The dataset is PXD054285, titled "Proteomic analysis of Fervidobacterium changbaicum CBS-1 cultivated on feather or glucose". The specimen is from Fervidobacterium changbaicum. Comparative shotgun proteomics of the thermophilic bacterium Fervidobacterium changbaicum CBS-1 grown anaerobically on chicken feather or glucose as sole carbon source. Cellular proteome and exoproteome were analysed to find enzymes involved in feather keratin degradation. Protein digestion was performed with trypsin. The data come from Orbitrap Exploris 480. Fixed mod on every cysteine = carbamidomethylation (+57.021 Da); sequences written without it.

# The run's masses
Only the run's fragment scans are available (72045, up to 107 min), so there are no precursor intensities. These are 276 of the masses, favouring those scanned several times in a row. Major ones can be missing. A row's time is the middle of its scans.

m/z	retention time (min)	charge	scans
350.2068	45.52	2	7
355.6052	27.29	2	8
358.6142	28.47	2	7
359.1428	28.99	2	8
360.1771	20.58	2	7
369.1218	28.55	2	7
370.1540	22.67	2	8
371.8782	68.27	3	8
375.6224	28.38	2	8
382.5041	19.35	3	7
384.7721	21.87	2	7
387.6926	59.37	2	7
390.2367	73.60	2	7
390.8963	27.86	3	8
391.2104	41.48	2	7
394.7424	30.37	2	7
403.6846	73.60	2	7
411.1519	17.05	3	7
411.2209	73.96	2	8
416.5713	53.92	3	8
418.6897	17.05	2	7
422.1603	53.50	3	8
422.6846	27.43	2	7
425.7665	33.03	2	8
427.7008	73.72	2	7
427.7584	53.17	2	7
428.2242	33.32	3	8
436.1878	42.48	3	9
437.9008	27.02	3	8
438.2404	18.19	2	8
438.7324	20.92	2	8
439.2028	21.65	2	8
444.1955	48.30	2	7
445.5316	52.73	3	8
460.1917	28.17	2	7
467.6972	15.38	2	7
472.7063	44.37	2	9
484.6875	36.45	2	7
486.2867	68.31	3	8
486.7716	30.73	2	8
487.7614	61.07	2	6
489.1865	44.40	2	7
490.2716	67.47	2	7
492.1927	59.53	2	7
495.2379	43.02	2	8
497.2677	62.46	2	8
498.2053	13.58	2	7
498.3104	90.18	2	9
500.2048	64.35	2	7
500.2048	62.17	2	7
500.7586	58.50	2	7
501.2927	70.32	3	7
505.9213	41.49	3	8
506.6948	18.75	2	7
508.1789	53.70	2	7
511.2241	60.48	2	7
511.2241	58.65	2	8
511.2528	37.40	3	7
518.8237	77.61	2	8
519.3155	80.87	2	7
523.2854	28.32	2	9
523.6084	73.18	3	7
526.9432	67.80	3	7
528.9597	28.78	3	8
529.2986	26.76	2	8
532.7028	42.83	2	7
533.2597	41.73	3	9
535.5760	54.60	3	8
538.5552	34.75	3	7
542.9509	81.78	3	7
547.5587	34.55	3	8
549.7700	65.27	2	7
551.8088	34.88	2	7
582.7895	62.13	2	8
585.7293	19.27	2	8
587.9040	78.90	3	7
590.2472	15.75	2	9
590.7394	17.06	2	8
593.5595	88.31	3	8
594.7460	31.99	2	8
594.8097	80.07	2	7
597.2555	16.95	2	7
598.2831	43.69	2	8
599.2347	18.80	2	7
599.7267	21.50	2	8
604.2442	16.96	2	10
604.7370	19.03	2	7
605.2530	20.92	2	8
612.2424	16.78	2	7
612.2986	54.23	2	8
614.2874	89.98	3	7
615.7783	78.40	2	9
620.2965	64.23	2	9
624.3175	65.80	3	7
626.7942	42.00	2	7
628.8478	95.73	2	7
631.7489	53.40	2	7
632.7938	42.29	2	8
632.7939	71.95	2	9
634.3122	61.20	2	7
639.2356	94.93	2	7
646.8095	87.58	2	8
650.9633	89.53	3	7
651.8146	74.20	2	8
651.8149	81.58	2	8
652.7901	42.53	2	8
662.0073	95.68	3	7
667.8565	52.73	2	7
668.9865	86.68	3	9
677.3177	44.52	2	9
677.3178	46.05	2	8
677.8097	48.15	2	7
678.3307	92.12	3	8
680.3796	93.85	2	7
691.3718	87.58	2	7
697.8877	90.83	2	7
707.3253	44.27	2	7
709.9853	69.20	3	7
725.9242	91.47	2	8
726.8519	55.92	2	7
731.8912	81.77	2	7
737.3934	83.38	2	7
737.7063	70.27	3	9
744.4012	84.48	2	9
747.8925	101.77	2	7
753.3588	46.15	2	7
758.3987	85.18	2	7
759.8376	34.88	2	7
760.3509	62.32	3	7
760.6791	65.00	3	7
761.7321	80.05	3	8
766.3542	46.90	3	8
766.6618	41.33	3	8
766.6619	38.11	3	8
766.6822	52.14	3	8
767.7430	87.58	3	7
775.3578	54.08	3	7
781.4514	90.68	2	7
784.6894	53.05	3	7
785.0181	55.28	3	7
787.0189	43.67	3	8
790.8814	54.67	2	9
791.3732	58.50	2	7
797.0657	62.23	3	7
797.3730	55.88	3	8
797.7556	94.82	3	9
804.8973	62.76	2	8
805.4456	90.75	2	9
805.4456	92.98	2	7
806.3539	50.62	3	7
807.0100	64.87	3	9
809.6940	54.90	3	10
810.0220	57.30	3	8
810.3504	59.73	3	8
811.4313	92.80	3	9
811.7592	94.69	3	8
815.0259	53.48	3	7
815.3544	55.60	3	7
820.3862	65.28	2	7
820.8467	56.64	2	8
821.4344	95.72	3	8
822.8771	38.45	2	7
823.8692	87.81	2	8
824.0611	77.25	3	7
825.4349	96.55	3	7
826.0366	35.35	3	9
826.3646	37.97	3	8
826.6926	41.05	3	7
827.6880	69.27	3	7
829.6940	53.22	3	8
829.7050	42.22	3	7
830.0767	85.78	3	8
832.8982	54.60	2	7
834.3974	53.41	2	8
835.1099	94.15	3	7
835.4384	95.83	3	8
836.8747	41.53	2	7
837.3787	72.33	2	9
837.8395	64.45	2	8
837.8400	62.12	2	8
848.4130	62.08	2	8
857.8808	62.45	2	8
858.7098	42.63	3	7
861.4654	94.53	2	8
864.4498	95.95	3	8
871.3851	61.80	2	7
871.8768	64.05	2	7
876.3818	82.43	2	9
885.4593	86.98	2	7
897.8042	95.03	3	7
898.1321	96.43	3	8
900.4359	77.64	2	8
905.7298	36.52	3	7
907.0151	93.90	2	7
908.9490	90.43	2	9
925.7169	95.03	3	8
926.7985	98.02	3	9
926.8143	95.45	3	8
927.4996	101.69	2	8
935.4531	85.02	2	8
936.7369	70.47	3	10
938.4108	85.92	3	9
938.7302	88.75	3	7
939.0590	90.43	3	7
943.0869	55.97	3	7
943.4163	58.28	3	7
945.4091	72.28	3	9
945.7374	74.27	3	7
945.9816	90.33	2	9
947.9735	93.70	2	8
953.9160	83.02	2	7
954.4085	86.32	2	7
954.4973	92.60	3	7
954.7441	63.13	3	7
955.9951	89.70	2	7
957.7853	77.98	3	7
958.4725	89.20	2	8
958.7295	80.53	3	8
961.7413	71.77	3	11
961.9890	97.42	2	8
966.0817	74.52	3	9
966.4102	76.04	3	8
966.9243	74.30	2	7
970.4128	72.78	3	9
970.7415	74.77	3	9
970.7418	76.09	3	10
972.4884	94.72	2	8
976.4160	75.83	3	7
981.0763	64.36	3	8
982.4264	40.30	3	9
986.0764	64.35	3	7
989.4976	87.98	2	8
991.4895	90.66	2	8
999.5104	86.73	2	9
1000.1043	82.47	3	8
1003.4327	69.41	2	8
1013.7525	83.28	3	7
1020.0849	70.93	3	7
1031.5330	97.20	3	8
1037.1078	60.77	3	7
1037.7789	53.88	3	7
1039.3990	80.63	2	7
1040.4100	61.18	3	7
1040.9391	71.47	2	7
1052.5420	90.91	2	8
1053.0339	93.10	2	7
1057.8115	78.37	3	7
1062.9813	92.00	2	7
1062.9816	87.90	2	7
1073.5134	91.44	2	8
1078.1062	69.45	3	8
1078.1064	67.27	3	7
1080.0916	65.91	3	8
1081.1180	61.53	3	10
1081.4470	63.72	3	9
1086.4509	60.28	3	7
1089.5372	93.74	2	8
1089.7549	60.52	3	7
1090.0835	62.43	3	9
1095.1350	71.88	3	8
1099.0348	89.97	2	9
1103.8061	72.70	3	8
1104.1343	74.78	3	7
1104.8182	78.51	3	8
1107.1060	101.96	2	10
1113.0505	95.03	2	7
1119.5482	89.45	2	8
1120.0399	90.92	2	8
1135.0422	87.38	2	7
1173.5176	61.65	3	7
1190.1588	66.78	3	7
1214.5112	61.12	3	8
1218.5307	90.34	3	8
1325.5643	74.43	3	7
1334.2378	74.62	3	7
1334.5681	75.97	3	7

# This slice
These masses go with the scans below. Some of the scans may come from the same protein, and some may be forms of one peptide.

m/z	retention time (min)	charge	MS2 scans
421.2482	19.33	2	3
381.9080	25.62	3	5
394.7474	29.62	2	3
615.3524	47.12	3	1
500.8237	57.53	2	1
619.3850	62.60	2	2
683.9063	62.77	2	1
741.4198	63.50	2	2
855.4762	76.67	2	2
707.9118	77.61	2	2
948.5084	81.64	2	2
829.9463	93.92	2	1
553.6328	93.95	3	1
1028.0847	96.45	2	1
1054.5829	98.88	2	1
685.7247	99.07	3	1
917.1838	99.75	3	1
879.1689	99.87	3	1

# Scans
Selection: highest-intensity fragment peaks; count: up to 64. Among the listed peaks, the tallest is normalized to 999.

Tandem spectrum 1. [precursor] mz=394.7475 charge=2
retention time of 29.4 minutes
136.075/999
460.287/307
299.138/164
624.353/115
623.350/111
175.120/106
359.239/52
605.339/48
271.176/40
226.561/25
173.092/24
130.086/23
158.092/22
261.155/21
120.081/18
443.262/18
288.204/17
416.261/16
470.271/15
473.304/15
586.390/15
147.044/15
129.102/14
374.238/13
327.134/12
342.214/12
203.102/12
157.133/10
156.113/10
First choice: TTLVLNK (moderate, 75%)
From: Chaperonin GroEL (groL, A0ABX5QTC8), if the peptide is right
Ion assignments: 261.16 y2, 374.24 y3, 473.30 y4, 586.39 y5, 203.10 b2, 129.10 y1-H2O, 130.09 y1-NH3

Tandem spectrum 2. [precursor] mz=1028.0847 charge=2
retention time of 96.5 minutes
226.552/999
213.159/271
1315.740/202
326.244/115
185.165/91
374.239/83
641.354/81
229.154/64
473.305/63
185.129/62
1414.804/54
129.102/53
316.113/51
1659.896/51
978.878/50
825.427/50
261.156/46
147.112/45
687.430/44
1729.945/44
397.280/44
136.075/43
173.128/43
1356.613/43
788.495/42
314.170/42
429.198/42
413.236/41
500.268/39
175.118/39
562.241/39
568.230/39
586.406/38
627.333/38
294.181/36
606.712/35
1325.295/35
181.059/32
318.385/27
First choice: VIIAEDVEGEVLTTLVLNK (very strong, 99%)
From: Chaperonin GroEL (groL, A0ABX5QTC8)
Ion assignments: 147.11 y1, 261.16 y2, 374.24 y3, 473.31 y4, 687.43 y6, 788.50 y7, 1315.74 y12, 1414.80 y13, 1729.95 y16, 213.16 b2, 326.24 b3, 397.28 b4, 641.35 b6, 129.10 y1-H2O, 185.17 a2, 314.17 IAE internal, 316.11 AED internal, 429.20 IAED internal

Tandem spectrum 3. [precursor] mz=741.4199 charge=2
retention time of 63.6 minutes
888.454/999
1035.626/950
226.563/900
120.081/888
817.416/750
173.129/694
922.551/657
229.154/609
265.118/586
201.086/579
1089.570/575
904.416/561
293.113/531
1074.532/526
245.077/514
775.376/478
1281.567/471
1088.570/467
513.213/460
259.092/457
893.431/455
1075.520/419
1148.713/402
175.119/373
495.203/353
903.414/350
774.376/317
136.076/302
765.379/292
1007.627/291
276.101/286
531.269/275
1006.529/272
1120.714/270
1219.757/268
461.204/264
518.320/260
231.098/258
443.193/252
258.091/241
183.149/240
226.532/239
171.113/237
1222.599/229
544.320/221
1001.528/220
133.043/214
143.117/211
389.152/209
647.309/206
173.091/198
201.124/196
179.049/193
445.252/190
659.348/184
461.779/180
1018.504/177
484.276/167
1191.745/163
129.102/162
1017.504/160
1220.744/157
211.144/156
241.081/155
First choice: VAQTGRPLVIIAED (moderate, 70%)
From: Chaperonin GroEL (groL, A0ABX5QTC8), if the peptide is right
Ion assignments: 659.35 y6, 171.11 b2, 922.55 b9, 461.78 b9++, 1035.63 b10, 518.32 b10++, 1148.71 b11, 1219.76 b12, 245.08 y2-H2O, 143.12 a2, 1120.71 a11

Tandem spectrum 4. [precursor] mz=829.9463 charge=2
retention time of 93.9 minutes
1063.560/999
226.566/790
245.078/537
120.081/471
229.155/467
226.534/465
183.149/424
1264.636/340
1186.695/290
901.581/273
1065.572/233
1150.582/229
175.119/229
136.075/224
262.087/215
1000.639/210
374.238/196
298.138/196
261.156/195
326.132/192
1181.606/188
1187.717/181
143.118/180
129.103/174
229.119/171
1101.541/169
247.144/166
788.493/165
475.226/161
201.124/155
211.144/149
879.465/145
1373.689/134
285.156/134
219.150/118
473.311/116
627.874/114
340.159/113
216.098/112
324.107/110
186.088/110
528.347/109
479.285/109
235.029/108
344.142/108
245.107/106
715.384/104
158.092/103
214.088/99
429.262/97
Against scan 2, the neutral mass is about 396.28 Da lighter. Shared peaks include scan 2's y2, y3, y4 and y7. Shifted by that mass: that scan's b6 to 245.08 (b2 here).
First choice: EDVEGEVLTTLVLNK (very strong, 99%)
From: Chaperonin GroEL (groL, A0ABX5QTC8)
Ion assignments: 261.16 y2, 374.24 y3, 473.31 y4, 788.49 y7, 901.58 y8, 1000.64 y9, 1186.70 y11, 245.08 b2, 344.14 b3, 129.10 y1-H2O, 326.13 b3-H2O

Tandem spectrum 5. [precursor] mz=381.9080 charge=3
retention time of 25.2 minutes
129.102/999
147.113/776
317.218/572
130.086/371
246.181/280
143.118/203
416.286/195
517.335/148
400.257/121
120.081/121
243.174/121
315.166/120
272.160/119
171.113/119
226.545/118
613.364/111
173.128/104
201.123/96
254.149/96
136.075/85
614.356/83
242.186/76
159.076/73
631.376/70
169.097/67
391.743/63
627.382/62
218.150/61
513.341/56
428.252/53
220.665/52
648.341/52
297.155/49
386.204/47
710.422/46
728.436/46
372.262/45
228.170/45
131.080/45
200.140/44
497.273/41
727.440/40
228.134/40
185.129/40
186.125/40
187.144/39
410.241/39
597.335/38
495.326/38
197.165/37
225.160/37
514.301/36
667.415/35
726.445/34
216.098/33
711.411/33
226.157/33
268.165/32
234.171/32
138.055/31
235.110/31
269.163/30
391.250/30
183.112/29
First choice: LKGTLNTVAVK (very strong, 99%)
From: Chaperonin GroEL (groL, A0ABX5QTC8)
Ion assignments: 147.11 y1, 246.18 y2, 317.22 y3, 416.29 y4, 517.34 y5, 631.38 y6, 242.19 b2, 400.26 b4, 513.34 b5, 627.38 b6, 728.44 b7, 129.10 y1-H2O, 130.09 y1-NH3, 228.17 y2-H2O, 613.36 y6-H2O, 614.36 y6-NH3, 726.45 y7-H2O, 727.44 y7-NH3, 225.16 b2-NH3, 495.33 b5-H2O, 710.42 b7-H2O, 372.26 a4, 131.08 GT-CO internal, 143.12 VA-CO internal, 159.08 GT internal, 171.11 VA internal, 173.13 TV-CO internal, 183.11 TV-H2O internal, 186.13 KG internal, 200.14 LN-CO internal, 201.12 TV internal, 216.10 NT internal, 228.13 LN internal, 254.15 GTL-H2O internal, 272.16 GTL internal, 297.16 NTV-H2O internal, 315.17 NTV internal, 386.20 GTLN internal, 428.25 LNTV internal

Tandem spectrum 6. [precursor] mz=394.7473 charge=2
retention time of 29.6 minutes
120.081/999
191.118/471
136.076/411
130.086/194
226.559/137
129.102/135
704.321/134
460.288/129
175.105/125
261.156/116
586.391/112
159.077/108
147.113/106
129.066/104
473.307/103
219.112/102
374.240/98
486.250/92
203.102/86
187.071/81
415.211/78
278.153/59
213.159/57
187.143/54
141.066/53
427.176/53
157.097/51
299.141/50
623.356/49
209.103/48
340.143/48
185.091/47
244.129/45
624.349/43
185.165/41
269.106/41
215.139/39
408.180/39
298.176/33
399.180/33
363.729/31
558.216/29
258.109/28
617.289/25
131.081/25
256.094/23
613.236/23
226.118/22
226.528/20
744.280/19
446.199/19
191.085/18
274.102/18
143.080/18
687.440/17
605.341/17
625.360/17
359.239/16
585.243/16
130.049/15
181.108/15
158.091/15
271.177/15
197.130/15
Against scan 4, the neutral mass is about 870.40 Da lighter. Shared peaks include scan 4's y2, y3 and y4.
First choice: TTLVLNK (very strong, 99%)
From: Chaperonin GroEL (groL, A0ABX5QTC8)
Ion assignments: 147.11 y1, 261.16 y2, 374.24 y3, 473.31 y4, 586.39 y5, 687.44 y6, 203.10 b2, 129.10 y1-H2O, 130.09 y1-NH3, 244.13 y2-NH3, 185.09 b2-H2O, 298.18 b3-H2O, 625.36 b6-NH3, 175.11 a2

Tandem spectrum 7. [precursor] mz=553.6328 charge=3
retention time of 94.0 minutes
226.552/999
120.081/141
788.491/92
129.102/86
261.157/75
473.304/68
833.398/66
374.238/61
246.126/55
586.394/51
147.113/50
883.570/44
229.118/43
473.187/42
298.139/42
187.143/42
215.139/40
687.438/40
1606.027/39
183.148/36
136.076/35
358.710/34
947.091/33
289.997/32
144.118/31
Same neutral mass as scan 4, in a different charge state and at about the same time. Recurring here: scan 4's y2, y3, y4 and y7.
First choice: EDVEGEVLTTLVLNK (very strong, 98%)
From: Chaperonin GroEL (groL, A0ABX5QTC8)
Ion assignments: 147.11 y1, 261.16 y2, 374.24 y3, 473.30 y4, 586.39 y5, 687.44 y6, 788.49 y7, 473.19 b4, 129.10 y1-H2O, 883.57 y8-H2O

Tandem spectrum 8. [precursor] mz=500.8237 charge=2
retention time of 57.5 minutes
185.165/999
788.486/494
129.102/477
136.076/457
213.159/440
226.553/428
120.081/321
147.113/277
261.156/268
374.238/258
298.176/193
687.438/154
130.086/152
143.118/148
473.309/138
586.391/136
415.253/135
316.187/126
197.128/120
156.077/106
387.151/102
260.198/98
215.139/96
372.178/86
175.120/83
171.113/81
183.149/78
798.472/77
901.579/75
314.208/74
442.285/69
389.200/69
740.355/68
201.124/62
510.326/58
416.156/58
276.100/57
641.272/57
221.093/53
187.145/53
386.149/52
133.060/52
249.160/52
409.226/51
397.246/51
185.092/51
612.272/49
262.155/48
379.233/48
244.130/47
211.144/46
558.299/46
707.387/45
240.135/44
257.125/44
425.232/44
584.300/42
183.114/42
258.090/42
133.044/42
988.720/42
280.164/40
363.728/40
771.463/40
Against scan 6, this peptide measures about 212.15 Da heavier. Shared peaks include that scan's y1, y2, y3, y4, y5 and y6. Shifted by that mass: scan 6's b2 to 415.25 (b4 here).
First choice: VLTTLVLNK (very strong, 99%)
From: Chaperonin GroEL (groL, A0ABX5QTC8)
Ion assignments: 147.11 y1, 261.16 y2, 374.24 y3, 473.31 y4, 586.39 y5, 687.44 y6, 788.49 y7, 901.58 y8, 213.16 b2, 314.21 b3, 415.25 b4, 129.10 y1-H2O, 130.09 y1-NH3, 244.13 y2-NH3, 771.46 y7-NH3, 442.29 y8-H2O++, 397.25 b4-H2O, 510.33 b5-H2O, 185.17 a2, 187.15 LT-CO internal, 197.13 LT-H2O internal, 215.14 LT internal, 298.18 LTT-H2O internal, 316.19 LTT internal

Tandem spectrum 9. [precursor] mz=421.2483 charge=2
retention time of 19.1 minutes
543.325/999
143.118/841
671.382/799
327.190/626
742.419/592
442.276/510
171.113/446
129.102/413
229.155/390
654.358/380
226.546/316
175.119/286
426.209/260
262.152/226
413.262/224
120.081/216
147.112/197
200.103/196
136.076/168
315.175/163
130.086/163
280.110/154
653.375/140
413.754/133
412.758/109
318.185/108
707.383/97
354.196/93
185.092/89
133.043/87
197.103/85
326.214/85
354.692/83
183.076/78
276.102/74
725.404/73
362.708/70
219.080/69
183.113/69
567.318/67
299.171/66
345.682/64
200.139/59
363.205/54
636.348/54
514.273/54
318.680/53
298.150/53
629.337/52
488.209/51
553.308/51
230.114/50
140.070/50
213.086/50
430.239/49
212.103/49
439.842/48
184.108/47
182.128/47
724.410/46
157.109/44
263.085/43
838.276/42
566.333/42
First choice: VAQTGRPL (very strong, 99%)
From: Chaperonin GroEL (groL, A0ABX5QTC8)
Ion assignments: 229.16 y2, 442.28 y4, 543.33 y5, 671.38 y6, 742.42 y7, 171.11 b2, 299.17 b3, 653.38 y6-H2O, 654.36 y6-NH3, 327.19 y6-H2O++, 724.41 y7-H2O, 362.71 y7-H2O++, 143.12 a2, 200.10 AQ internal, 212.10 QT-H2O internal, 230.11 QT internal, 315.18 TGR internal

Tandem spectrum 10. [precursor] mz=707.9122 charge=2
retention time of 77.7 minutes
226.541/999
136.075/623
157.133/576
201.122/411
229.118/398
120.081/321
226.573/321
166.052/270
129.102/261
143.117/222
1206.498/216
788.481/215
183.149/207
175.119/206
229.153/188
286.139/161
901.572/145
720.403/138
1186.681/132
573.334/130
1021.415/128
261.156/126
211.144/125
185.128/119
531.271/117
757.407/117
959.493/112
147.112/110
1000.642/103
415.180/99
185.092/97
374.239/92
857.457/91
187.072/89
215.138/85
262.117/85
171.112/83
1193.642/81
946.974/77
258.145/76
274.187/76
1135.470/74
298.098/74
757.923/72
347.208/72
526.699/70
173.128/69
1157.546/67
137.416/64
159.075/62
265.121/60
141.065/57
Compared with scan 7, this peptide measures about 244.07 Da lighter. The peaks in common include that scan's y1, y2, y3 and y7. Moved by the same mass: that scan's b4 to 229.12 (b2 here).
First choice: VEGEVLTTLVLNK (very strong, 99%)
From: Chaperonin GroEL (groL, A0ABX5QTC8)
Ion assignments: 147.11 y1, 261.16 y2, 374.24 y3, 788.48 y7, 901.57 y8, 1000.64 y9, 229.12 b2, 286.14 b3, 415.18 b4, 129.10 y1-H2O, 201.12 a2, 258.15 a3

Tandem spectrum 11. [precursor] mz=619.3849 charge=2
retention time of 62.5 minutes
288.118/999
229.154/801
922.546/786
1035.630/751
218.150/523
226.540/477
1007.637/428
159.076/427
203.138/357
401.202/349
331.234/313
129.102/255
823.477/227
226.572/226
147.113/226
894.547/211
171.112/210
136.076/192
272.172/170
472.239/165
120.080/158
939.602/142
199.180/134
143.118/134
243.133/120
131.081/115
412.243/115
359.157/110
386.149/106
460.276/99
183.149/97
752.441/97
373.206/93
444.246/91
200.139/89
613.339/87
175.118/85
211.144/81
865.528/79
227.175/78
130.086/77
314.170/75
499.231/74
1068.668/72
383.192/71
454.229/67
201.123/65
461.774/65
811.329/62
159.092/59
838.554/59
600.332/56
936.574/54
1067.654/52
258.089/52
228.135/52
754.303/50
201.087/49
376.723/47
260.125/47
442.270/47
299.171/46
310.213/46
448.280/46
Against scan 9, this peptide measures about 396.27 Da heavier. The peaks in common include scan 9's b2 and b3. Shifted by that mass: that scan's y4 to 838.55 (y8 here), y5 to 939.60 (y9 here), y6 to 1067.65 (y10 here).
First choice: VAQTGRPLVIIA (very strong, 99%)
From: Chaperonin GroEL (groL, A0ABX5QTC8)
Ion assignments: 203.14 y2, 838.55 y8, 939.60 y9, 1067.65 y10, 171.11 b2, 299.17 b3, 613.34 b6, 823.48 b8, 412.24 b8++, 922.55 b9, 461.77 b9++, 1035.63 b10, 383.19 b4-NH3, 143.12 a2, 894.55 a9, 1007.64 a10, 310.21 PLV internal

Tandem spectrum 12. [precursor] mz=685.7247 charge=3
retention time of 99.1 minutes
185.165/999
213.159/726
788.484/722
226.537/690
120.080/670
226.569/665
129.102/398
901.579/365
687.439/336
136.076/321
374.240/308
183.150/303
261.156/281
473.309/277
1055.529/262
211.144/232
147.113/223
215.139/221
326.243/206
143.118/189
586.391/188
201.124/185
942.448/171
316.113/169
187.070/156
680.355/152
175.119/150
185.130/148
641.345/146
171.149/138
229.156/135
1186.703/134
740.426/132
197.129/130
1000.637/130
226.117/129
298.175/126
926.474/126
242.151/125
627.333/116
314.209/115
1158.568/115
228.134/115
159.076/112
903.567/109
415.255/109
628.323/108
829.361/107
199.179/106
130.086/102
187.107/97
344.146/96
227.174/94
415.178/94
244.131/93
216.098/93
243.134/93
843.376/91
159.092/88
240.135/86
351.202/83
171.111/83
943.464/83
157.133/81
The same neutral mass as scan 2, at another charge, but 3 min later. Recurring here: that scan's b3, b6, y1, y2, y3, y4, y6 and y7.
First choice: VIIAEDVEGEVLTTLVLNK (very strong, 99%)
From: Chaperonin GroEL (groL, A0ABX5QTC8)
Ion assignments: 147.11 y1, 261.16 y2, 374.24 y3, 473.31 y4, 586.39 y5, 687.44 y6, 788.48 y7, 901.58 y8, 1000.64 y9, 1186.70 y11, 213.16 b2, 326.24 b3, 641.35 b6, 740.43 b7, 926.47 b9, 1055.53 b10, 129.10 y1-H2O, 130.09 y1-NH3, 244.13 y2-NH3, 185.17 a2, 157.13 IA-CO internal, 159.08 EG-CO internal, 185.13 IA internal, 187.07 EG internal, 197.13 LT-H2O internal, 199.18 II-CO internal, 215.14 LT internal, 227.17 II internal, 228.13 LN internal, 314.21 VLT internal, 316.11 AED internal, 344.15 EDV internal, 415.26 VLTT internal

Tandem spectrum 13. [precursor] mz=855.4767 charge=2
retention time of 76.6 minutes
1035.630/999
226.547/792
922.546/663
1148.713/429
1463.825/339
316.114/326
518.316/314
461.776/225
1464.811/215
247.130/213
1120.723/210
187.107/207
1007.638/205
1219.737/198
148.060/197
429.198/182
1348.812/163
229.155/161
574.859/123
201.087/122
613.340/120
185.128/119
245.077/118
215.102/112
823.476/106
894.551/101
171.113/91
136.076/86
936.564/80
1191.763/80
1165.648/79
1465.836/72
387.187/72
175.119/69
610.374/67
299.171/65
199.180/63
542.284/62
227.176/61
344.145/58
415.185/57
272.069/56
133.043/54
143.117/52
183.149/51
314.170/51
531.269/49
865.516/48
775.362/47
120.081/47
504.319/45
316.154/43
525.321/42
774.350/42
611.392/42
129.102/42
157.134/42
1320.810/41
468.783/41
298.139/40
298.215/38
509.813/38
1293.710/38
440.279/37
Relative to scan 11, this peptide measures about 472.18 Da heavier. Recurring here: that scan's b2, b3, b6, b8, b9, b9++ and b10.
First choice: VAQTGRPLVIIAEDVE (very strong, 99%)
From: Chaperonin GroEL (groL, A0ABX5QTC8)
Ion assignments: 148.06 y1, 247.13 y2, 171.11 b2, 299.17 b3, 613.34 b6, 823.48 b8, 922.55 b9, 461.78 b9++, 1035.63 b10, 518.32 b10++, 1148.71 b11, 574.86 b11++, 610.37 b12++, 1463.83 b14, 344.15 y3-H2O, 1293.71 y12-NH3, 143.12 a2, 894.55 a9, 1007.64 a10, 1120.72 a11, 157.13 IA-CO internal, 185.13 IA internal, 187.11 DV-CO internal, 199.18 II-CO internal, 201.09 AE internal, 215.10 DV internal, 227.18 II internal, 245.08 ED internal, 298.22 IIA internal, 314.17 IAE internal, 316.11 AED internal, 415.19 AEDV internal, 429.20 IAED internal

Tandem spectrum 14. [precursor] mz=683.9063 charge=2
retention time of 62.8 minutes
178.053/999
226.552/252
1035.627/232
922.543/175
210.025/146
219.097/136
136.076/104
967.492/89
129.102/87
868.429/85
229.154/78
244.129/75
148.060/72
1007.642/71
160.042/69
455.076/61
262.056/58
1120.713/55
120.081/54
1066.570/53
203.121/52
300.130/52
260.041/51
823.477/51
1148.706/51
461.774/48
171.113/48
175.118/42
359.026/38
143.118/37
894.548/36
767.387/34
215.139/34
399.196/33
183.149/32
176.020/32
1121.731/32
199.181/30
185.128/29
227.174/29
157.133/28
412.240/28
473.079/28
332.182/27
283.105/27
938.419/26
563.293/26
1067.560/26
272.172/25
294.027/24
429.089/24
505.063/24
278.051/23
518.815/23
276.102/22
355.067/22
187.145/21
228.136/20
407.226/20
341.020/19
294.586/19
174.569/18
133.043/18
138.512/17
Against scan 11, this peptide measures about 129.04 Da heavier. The peaks in common include that scan's b2, b8, b8++, b9, b9++ and b10. Shifted by that mass: that scan's y2 to 332.18 (y3 here).
First choice: VAQTGRPLVIIAE (very strong, 99%)
From: Chaperonin GroEL (groL, A0ABX5QTC8)
Ion assignments: 148.06 y1, 219.10 y2, 332.18 y3, 171.11 b2, 823.48 b8, 412.24 b8++, 922.54 b9, 461.77 b9++, 1035.63 b10, 1148.71 b11, 143.12 a2, 894.55 a9, 1120.71 a11

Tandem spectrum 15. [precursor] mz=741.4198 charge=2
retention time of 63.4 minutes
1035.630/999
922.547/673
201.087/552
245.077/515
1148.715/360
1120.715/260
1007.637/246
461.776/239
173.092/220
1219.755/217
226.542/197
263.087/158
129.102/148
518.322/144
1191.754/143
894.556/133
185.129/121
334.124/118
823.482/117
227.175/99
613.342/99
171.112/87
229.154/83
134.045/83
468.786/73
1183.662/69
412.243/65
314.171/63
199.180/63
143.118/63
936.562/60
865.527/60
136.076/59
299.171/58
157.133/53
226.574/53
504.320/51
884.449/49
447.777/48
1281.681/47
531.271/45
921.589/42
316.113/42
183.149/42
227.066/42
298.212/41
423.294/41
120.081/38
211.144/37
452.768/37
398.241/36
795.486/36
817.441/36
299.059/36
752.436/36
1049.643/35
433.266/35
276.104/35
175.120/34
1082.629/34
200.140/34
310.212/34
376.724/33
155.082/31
Compared with scan 14, this peptide measures about 115.03 Da heavier. The peaks in common include scan 14's b2, b8, b8++, b9, b9++, b10 and b11. Moved by the same mass: that scan's y1 to 263.09 (y2 here), y2 to 334.12 (y3 here).
First choice: VAQTGRPLVIIAED (very strong, 99%)
From: Chaperonin GroEL (groL, A0ABX5QTC8)
Ion assignments: 134.05 y1, 263.09 y2, 334.12 y3, 1082.63 y10, 1183.66 y11, 171.11 b2, 299.17 b3, 613.34 b6, 823.48 b8, 412.24 b8++, 922.55 b9, 461.78 b9++, 1035.63 b10, 518.32 b10++, 1148.72 b11, 1219.76 b12, 245.08 y2-H2O, 316.11 y3-H2O, 452.77 b9-H2O++, 143.12 a2, 795.49 a8, 894.56 a9, 1007.64 a10, 1120.72 a11, 1191.75 a12, 157.13 IA-CO internal, 173.09 AE-CO internal, 183.15 PL-CO internal, 185.13 IA internal, 199.18 II-CO internal, 201.09 AE internal, 211.14 PL internal, 227.18 II internal, 298.21 IIA internal, 310.21 PLV internal, 314.17 IAE internal, 423.29 PLVI internal

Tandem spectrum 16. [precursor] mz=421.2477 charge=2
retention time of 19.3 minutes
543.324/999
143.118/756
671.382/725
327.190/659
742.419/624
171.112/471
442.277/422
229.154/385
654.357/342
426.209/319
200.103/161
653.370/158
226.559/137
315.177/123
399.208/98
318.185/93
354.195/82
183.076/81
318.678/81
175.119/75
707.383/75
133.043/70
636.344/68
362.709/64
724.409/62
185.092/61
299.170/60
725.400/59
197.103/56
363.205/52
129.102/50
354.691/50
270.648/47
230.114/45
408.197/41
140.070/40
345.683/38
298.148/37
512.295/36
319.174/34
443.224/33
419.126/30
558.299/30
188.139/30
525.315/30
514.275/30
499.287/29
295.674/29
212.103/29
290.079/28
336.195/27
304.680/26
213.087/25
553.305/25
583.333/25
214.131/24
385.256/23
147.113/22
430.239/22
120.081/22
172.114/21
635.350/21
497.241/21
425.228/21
Same precursor as scan 9 and at about the same time. The peaks in common include scan 9's b2, b3, y2, y4, y5, y6 and y7.
First choice: VAQTGRPL (very strong, 99%)
From: Chaperonin GroEL (groL, A0ABX5QTC8)
Ion assignments: 229.15 y2, 385.26 y3, 442.28 y4, 543.32 y5, 671.38 y6, 336.20 y6++, 742.42 y7, 171.11 b2, 299.17 b3, 525.32 y5-H2O, 653.37 y6-H2O, 654.36 y6-NH3, 327.19 y6-H2O++, 724.41 y7-H2O, 725.40 y7-NH3, 362.71 y7-H2O++, 143.12 a2, 200.10 AQ internal, 212.10 QT-H2O internal, 214.13 GR internal, 230.11 QT internal, 315.18 TGR internal, 172.11 b2 isotope

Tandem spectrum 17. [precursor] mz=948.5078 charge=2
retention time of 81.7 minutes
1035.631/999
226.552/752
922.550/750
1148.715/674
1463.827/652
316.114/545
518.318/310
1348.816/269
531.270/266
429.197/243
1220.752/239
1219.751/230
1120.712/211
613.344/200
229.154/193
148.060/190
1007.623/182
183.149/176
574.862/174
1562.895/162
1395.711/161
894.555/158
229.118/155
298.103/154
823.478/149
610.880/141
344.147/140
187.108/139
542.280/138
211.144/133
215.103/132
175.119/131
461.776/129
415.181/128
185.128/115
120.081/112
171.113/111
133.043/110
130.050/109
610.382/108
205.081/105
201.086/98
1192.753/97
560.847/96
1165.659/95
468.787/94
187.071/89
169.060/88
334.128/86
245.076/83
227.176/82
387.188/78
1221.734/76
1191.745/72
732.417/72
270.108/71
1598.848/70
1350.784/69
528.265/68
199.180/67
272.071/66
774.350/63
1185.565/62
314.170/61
Against scan 13, the neutral mass is about 186.06 Da heavier. Shared peaks include scan 13's b9++, b10, b10++, b11, b11++, b12++, b14 and y1.
First choice: VAQTGRPLVIIAEDVEGE (very strong, 99%)
From: Chaperonin GroEL (groL, A0ABX5QTC8)
Ion assignments: 148.06 y1, 205.08 y2, 334.13 y3, 171.11 b2, 613.34 b6, 823.48 b8, 922.55 b9, 461.78 b9++, 1035.63 b10, 518.32 b10++, 1148.72 b11, 574.86 b11++, 1219.75 b12, 610.38 b12++, 1348.82 b13, 1463.83 b14, 732.42 b14++, 1562.90 b15, 130.05 y1-H2O, 187.07 y2-H2O, 316.11 y3-H2O, 415.18 y4-H2O, 894.56 a9, 183.15 PL-CO internal, 185.13 IA internal, 187.11 DV-CO internal, 199.18 II-CO internal, 201.09 AE internal, 211.14 PL internal, 215.10 DV internal, 227.18 II internal, 229.12 VE internal, 245.08 ED internal, 314.17 IAE internal, 344.15 EDV internal, 429.20 IAED internal, 610.88 b12++ isotope, 1220.75 b12 isotope

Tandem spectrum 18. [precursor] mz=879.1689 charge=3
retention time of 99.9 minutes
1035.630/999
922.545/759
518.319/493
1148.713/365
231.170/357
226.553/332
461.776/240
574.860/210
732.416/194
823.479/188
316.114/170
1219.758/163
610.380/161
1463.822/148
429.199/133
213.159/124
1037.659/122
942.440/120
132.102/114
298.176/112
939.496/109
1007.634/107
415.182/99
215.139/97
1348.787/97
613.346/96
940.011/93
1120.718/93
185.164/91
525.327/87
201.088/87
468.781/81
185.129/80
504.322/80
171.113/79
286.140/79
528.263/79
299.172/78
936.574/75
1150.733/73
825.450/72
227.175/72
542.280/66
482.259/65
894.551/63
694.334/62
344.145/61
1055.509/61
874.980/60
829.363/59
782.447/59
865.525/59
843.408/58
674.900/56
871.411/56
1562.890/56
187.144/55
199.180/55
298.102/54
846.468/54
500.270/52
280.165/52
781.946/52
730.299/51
Relative to scan 17, the neutral mass is about 739.48 Da heavier. The peaks in common include scan 17's b11, b11++, b12, b12++, b13, b14, b14++ and b15.
First choice: VAQTGRPLVIIAEDVEGEVLTTLVL (very strong, 99%)
From: Chaperonin GroEL (groL, A0ABX5QTC8)
Ion assignments: 132.10 y1, 231.17 y2, 171.11 b2, 299.17 b3, 613.35 b6, 823.48 b8, 922.55 b9, 461.78 b9++, 1035.63 b10, 518.32 b10++, 1148.71 b11, 574.86 b11++, 1219.76 b12, 610.38 b12++, 1348.79 b13, 674.90 b13++, 1463.82 b14, 732.42 b14++, 1562.89 b15, 781.95 b15++, 846.47 b16++, 874.98 b17++, 939.50 b18++, 213.16 y2-H2O, 894.55 a9, 1007.63 a10, 1120.72 a11, 185.13 IA internal, 187.14 LT-CO internal, 199.18 II-CO internal, 201.09 AE internal, 215.14 LT internal, 227.18 II internal, 286.14 VEG internal, 298.10 AED-H2O internal, 316.11 AED internal, 344.15 EDV internal, 415.18 AEDV internal, 429.20 IAED internal, 782.45 b15++ isotope

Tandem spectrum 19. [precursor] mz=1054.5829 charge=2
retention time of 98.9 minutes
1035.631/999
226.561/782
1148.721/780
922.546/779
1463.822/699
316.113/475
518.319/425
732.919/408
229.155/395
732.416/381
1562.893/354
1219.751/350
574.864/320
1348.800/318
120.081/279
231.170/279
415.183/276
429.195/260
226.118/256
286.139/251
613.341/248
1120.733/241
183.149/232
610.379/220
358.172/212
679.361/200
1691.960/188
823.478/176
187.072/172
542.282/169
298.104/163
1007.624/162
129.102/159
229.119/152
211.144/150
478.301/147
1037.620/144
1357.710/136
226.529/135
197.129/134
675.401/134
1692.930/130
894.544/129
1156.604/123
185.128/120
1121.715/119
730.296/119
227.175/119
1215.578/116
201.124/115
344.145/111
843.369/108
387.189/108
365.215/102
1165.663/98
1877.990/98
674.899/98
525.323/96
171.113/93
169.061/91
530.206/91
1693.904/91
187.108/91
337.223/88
Compared with scan 17, the neutral mass is about 212.15 Da heavier. The peaks in common include scan 17's b11, b11++, b12, b12++, b13, b14, b14++ and b15.
First choice: VAQTGRPLVIIAEDVEGEVL (very strong, 99%)
From: Chaperonin GroEL (groL, A0ABX5QTC8)
Ion assignments: 231.17 y2, 171.11 b2, 613.34 b6, 823.48 b8, 922.55 b9, 1035.63 b10, 518.32 b10++, 1148.72 b11, 574.86 b11++, 1219.75 b12, 610.38 b12++, 1348.80 b13, 674.90 b13++, 1463.82 b14, 732.42 b14++, 1562.89 b15, 1877.99 b18, 169.06 EG-H2O internal, 183.15 PL-CO internal, 185.13 IA internal, 187.07 EG internal, 201.12 VE-CO internal, 211.14 PL internal, 227.18 II internal, 229.12 VE internal, 286.14 VEG internal, 298.10 AED-H2O internal, 316.11 AED internal, 344.15 EDV internal, 358.17 AQTG internal, 415.18 AEDV internal, 429.20 IAED internal, 675.40 b13++ isotope, 732.92 b14++ isotope

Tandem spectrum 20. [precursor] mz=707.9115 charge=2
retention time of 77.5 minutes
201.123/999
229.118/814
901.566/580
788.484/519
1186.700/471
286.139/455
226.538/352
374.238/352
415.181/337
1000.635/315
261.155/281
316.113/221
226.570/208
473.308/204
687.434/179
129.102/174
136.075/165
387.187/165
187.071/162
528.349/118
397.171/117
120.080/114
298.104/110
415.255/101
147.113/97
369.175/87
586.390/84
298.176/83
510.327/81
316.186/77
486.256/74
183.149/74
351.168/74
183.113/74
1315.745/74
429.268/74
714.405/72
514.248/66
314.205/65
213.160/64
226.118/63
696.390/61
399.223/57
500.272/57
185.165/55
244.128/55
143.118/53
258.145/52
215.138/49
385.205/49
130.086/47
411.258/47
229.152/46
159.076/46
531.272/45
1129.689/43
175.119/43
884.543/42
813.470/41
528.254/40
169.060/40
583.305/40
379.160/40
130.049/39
Same precursor as scan 10 and at about the same time. Recurring here: that scan's b3, b4, y1, y2, y3, y7, y8 and y9.
First choice: VEGEVLTTLVLNK (very strong, 99%)
From: Chaperonin GroEL (groL, A0ABX5QTC8)
Ion assignments: 147.11 y1, 261.16 y2, 374.24 y3, 473.31 y4, 586.39 y5, 687.43 y6, 788.48 y7, 901.57 y8, 1000.64 y9, 1186.70 y11, 1315.75 y12, 229.12 b2, 286.14 b3, 415.18 b4, 514.25 b5, 129.10 y1-H2O, 130.09 y1-NH3, 244.13 y2-NH3, 884.54 y8-NH3, 397.17 b4-H2O, 201.12 a2, 258.15 a3, 387.19 a4, 486.26 a5, 159.08 EG-CO internal, 169.06 EG-H2O internal, 185.17 VL-CO internal, 187.07 EG internal, 213.16 VL internal, 215.14 LT internal, 298.10 EGE-H2O internal, 298.18 LTT-H2O internal, 314.21 VLT internal, 316.11 EGE internal, 316.19 LTT internal, 399.22 GEVL internal, 415.26 VLTT internal, 429.27 LTTL internal

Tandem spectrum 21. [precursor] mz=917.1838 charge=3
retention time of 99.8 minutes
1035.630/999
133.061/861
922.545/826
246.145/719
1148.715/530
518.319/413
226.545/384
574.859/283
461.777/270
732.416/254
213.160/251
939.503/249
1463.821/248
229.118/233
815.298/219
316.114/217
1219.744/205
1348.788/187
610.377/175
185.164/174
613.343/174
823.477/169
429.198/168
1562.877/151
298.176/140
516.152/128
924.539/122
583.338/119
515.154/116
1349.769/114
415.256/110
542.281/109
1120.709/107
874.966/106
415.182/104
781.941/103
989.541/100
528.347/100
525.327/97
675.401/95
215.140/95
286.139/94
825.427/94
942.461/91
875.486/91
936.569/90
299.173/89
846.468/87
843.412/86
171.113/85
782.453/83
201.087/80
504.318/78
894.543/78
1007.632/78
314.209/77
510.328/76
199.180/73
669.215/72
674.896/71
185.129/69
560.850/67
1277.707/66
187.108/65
Against scan 18, the neutral mass is about 114.04 Da heavier. Recurring here: scan 18's b13, b13++, b14, b14++, b15, b15++, b16++ and b18++. Moved by the same mass: scan 18's y1 to 246.15 (y2 here).
First choice: VAQTGRPLVIIAEDVEGEVLTTLVLN (very strong, 99%)
From: Chaperonin GroEL (groL, A0ABX5QTC8)
Ion assignments: 133.06 y1, 246.15 y2, 171.11 b2, 299.17 b3, 613.34 b6, 823.48 b8, 922.55 b9, 461.78 b9++, 1035.63 b10, 518.32 b10++, 1148.72 b11, 574.86 b11++, 1219.74 b12, 610.38 b12++, 1348.79 b13, 674.90 b13++, 1463.82 b14, 732.42 b14++, 1562.88 b15, 781.94 b15++, 846.47 b16++, 939.50 b18++, 229.12 y2-NH3, 1007.63 a10, 185.13 IA internal, 185.16 LV-CO internal, 201.09 AE internal, 213.16 LV internal, 215.14 LT internal, 286.14 VEG internal, 314.21 VLT internal, 316.11 AED internal, 415.18 AEDV internal, 415.26 VLTT internal, 429.20 IAED internal, 675.40 b13++ isotope

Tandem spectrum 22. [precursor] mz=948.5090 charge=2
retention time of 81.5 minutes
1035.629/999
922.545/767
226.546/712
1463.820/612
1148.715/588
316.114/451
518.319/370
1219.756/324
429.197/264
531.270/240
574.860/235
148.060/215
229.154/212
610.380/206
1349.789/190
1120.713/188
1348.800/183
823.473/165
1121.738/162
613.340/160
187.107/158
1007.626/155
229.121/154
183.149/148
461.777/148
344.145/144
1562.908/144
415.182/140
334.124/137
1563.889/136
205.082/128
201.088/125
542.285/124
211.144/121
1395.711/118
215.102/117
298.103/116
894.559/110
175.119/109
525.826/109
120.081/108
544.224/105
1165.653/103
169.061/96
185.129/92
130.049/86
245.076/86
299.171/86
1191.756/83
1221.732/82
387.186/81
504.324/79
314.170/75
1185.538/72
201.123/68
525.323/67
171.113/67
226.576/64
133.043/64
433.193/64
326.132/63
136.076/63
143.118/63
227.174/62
Same precursor as scan 17 and at about the same time. The peaks in common include scan 17's b11++, b12, b12++, b13, b14, y1, y2 and y3.
First choice: VAQTGRPLVIIAEDVEGE (very strong, 99%)
From: Chaperonin GroEL (groL, A0ABX5QTC8)
Ion assignments: 148.06 y1, 205.08 y2, 334.12 y3, 433.19 y4, 171.11 b2, 299.17 b3, 613.34 b6, 823.47 b8, 922.55 b9, 461.78 b9++, 1035.63 b10, 518.32 b10++, 1148.72 b11, 574.86 b11++, 1219.76 b12, 610.38 b12++, 1348.80 b13, 1463.82 b14, 130.05 y1-H2O, 316.11 y3-H2O, 415.18 y4-H2O, 143.12 a2, 1120.71 a11, 1191.76 a12, 183.15 PL-CO internal, 185.13 IA internal, 187.11 DV-CO internal, 201.09 AE internal, 211.14 PL internal, 215.10 DV internal, 227.17 II internal, 245.08 ED internal, 314.17 IAE internal, 326.13 EDV-H2O internal, 344.15 EDV internal, 429.20 IAED internal

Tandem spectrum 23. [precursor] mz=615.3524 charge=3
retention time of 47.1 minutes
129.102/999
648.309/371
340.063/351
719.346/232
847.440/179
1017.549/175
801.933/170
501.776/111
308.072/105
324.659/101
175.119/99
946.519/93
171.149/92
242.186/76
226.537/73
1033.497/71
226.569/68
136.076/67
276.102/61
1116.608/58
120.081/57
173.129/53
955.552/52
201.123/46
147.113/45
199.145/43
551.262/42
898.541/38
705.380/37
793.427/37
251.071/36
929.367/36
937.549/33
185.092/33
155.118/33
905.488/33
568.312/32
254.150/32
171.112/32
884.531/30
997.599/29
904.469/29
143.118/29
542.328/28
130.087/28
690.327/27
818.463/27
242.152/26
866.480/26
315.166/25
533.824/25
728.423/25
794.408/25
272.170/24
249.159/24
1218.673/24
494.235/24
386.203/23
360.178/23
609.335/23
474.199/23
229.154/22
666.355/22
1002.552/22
Relative to scan 5, the neutral mass is about 700.33 Da heavier. Shared peaks include scan 5's b2 and b7. Moved by the same mass: that scan's y1 to 847.44 (y8 here), y3 to 1017.55 (y10 here), y4 to 1116.61 (y11 here).
First choice: LKGTLNTVAVKAPGFGDR (very strong, 99%)
From: Chaperonin GroEL (groL, A0ABX5QTC8)
Ion assignments: 175.12 y1, 494.24 y4, 551.26 y5, 648.31 y6, 324.66 y6++, 719.35 y7, 360.18 y7++, 847.44 y8, 1017.55 y10, 1116.61 y11, 609.34 y12++, 666.36 y13++, 801.93 y16++, 242.19 b2, 728.42 b7, 898.54 b9, 997.60 b10, 793.43 y16-NH3++, 315.17 NTV internal, 386.20 GTLN internal, 474.20 PGFGD internal, 120.08 imm F

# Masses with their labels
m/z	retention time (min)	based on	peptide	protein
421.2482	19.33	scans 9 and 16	VAQTGRPL	groL
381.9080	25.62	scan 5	LKGTLNTVAVK	groL
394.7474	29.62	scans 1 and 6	TTLVLNK	groL
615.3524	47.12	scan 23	LKGTLNTVAVKAPGFGDR	groL
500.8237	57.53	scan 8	VLTTLVLNK	groL
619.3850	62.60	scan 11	VAQTGRPLVIIA	groL
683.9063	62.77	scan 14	VAQTGRPLVIIAE	groL
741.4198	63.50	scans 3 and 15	VAQTGRPLVIIAED	groL
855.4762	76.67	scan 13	VAQTGRPLVIIAEDVE	groL
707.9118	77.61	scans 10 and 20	VEGEVLTTLVLNK	groL
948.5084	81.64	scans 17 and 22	VAQTGRPLVIIAEDVEGE	groL
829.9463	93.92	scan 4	EDVEGEVLTTLVLNK	groL
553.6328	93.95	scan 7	EDVEGEVLTTLVLNK	groL
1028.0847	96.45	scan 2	VIIAEDVEGEVLTTLVLNK	groL
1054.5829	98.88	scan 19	VAQTGRPLVIIAEDVEGEVL	groL
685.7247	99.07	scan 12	VIIAEDVEGEVLTTLVLNK	groL
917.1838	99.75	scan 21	VAQTGRPLVIIAEDVEGEVLTTLVLN	groL
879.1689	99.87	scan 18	VAQTGRPLVIIAEDVEGEVLTTLVL	groL

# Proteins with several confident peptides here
- Scans 2, 4, 5, 6, 7, 8, 9, 10, 11, 12, 13, 14, 15, 16, 17, 18, 19, 20, 21, 22 and 23: 16 peptides of Chaperonin GroEL (groL, A0ABX5QTC8). These scans cover residues 238-282 of its 538 residues. Scans 1 and 3 may belong here too.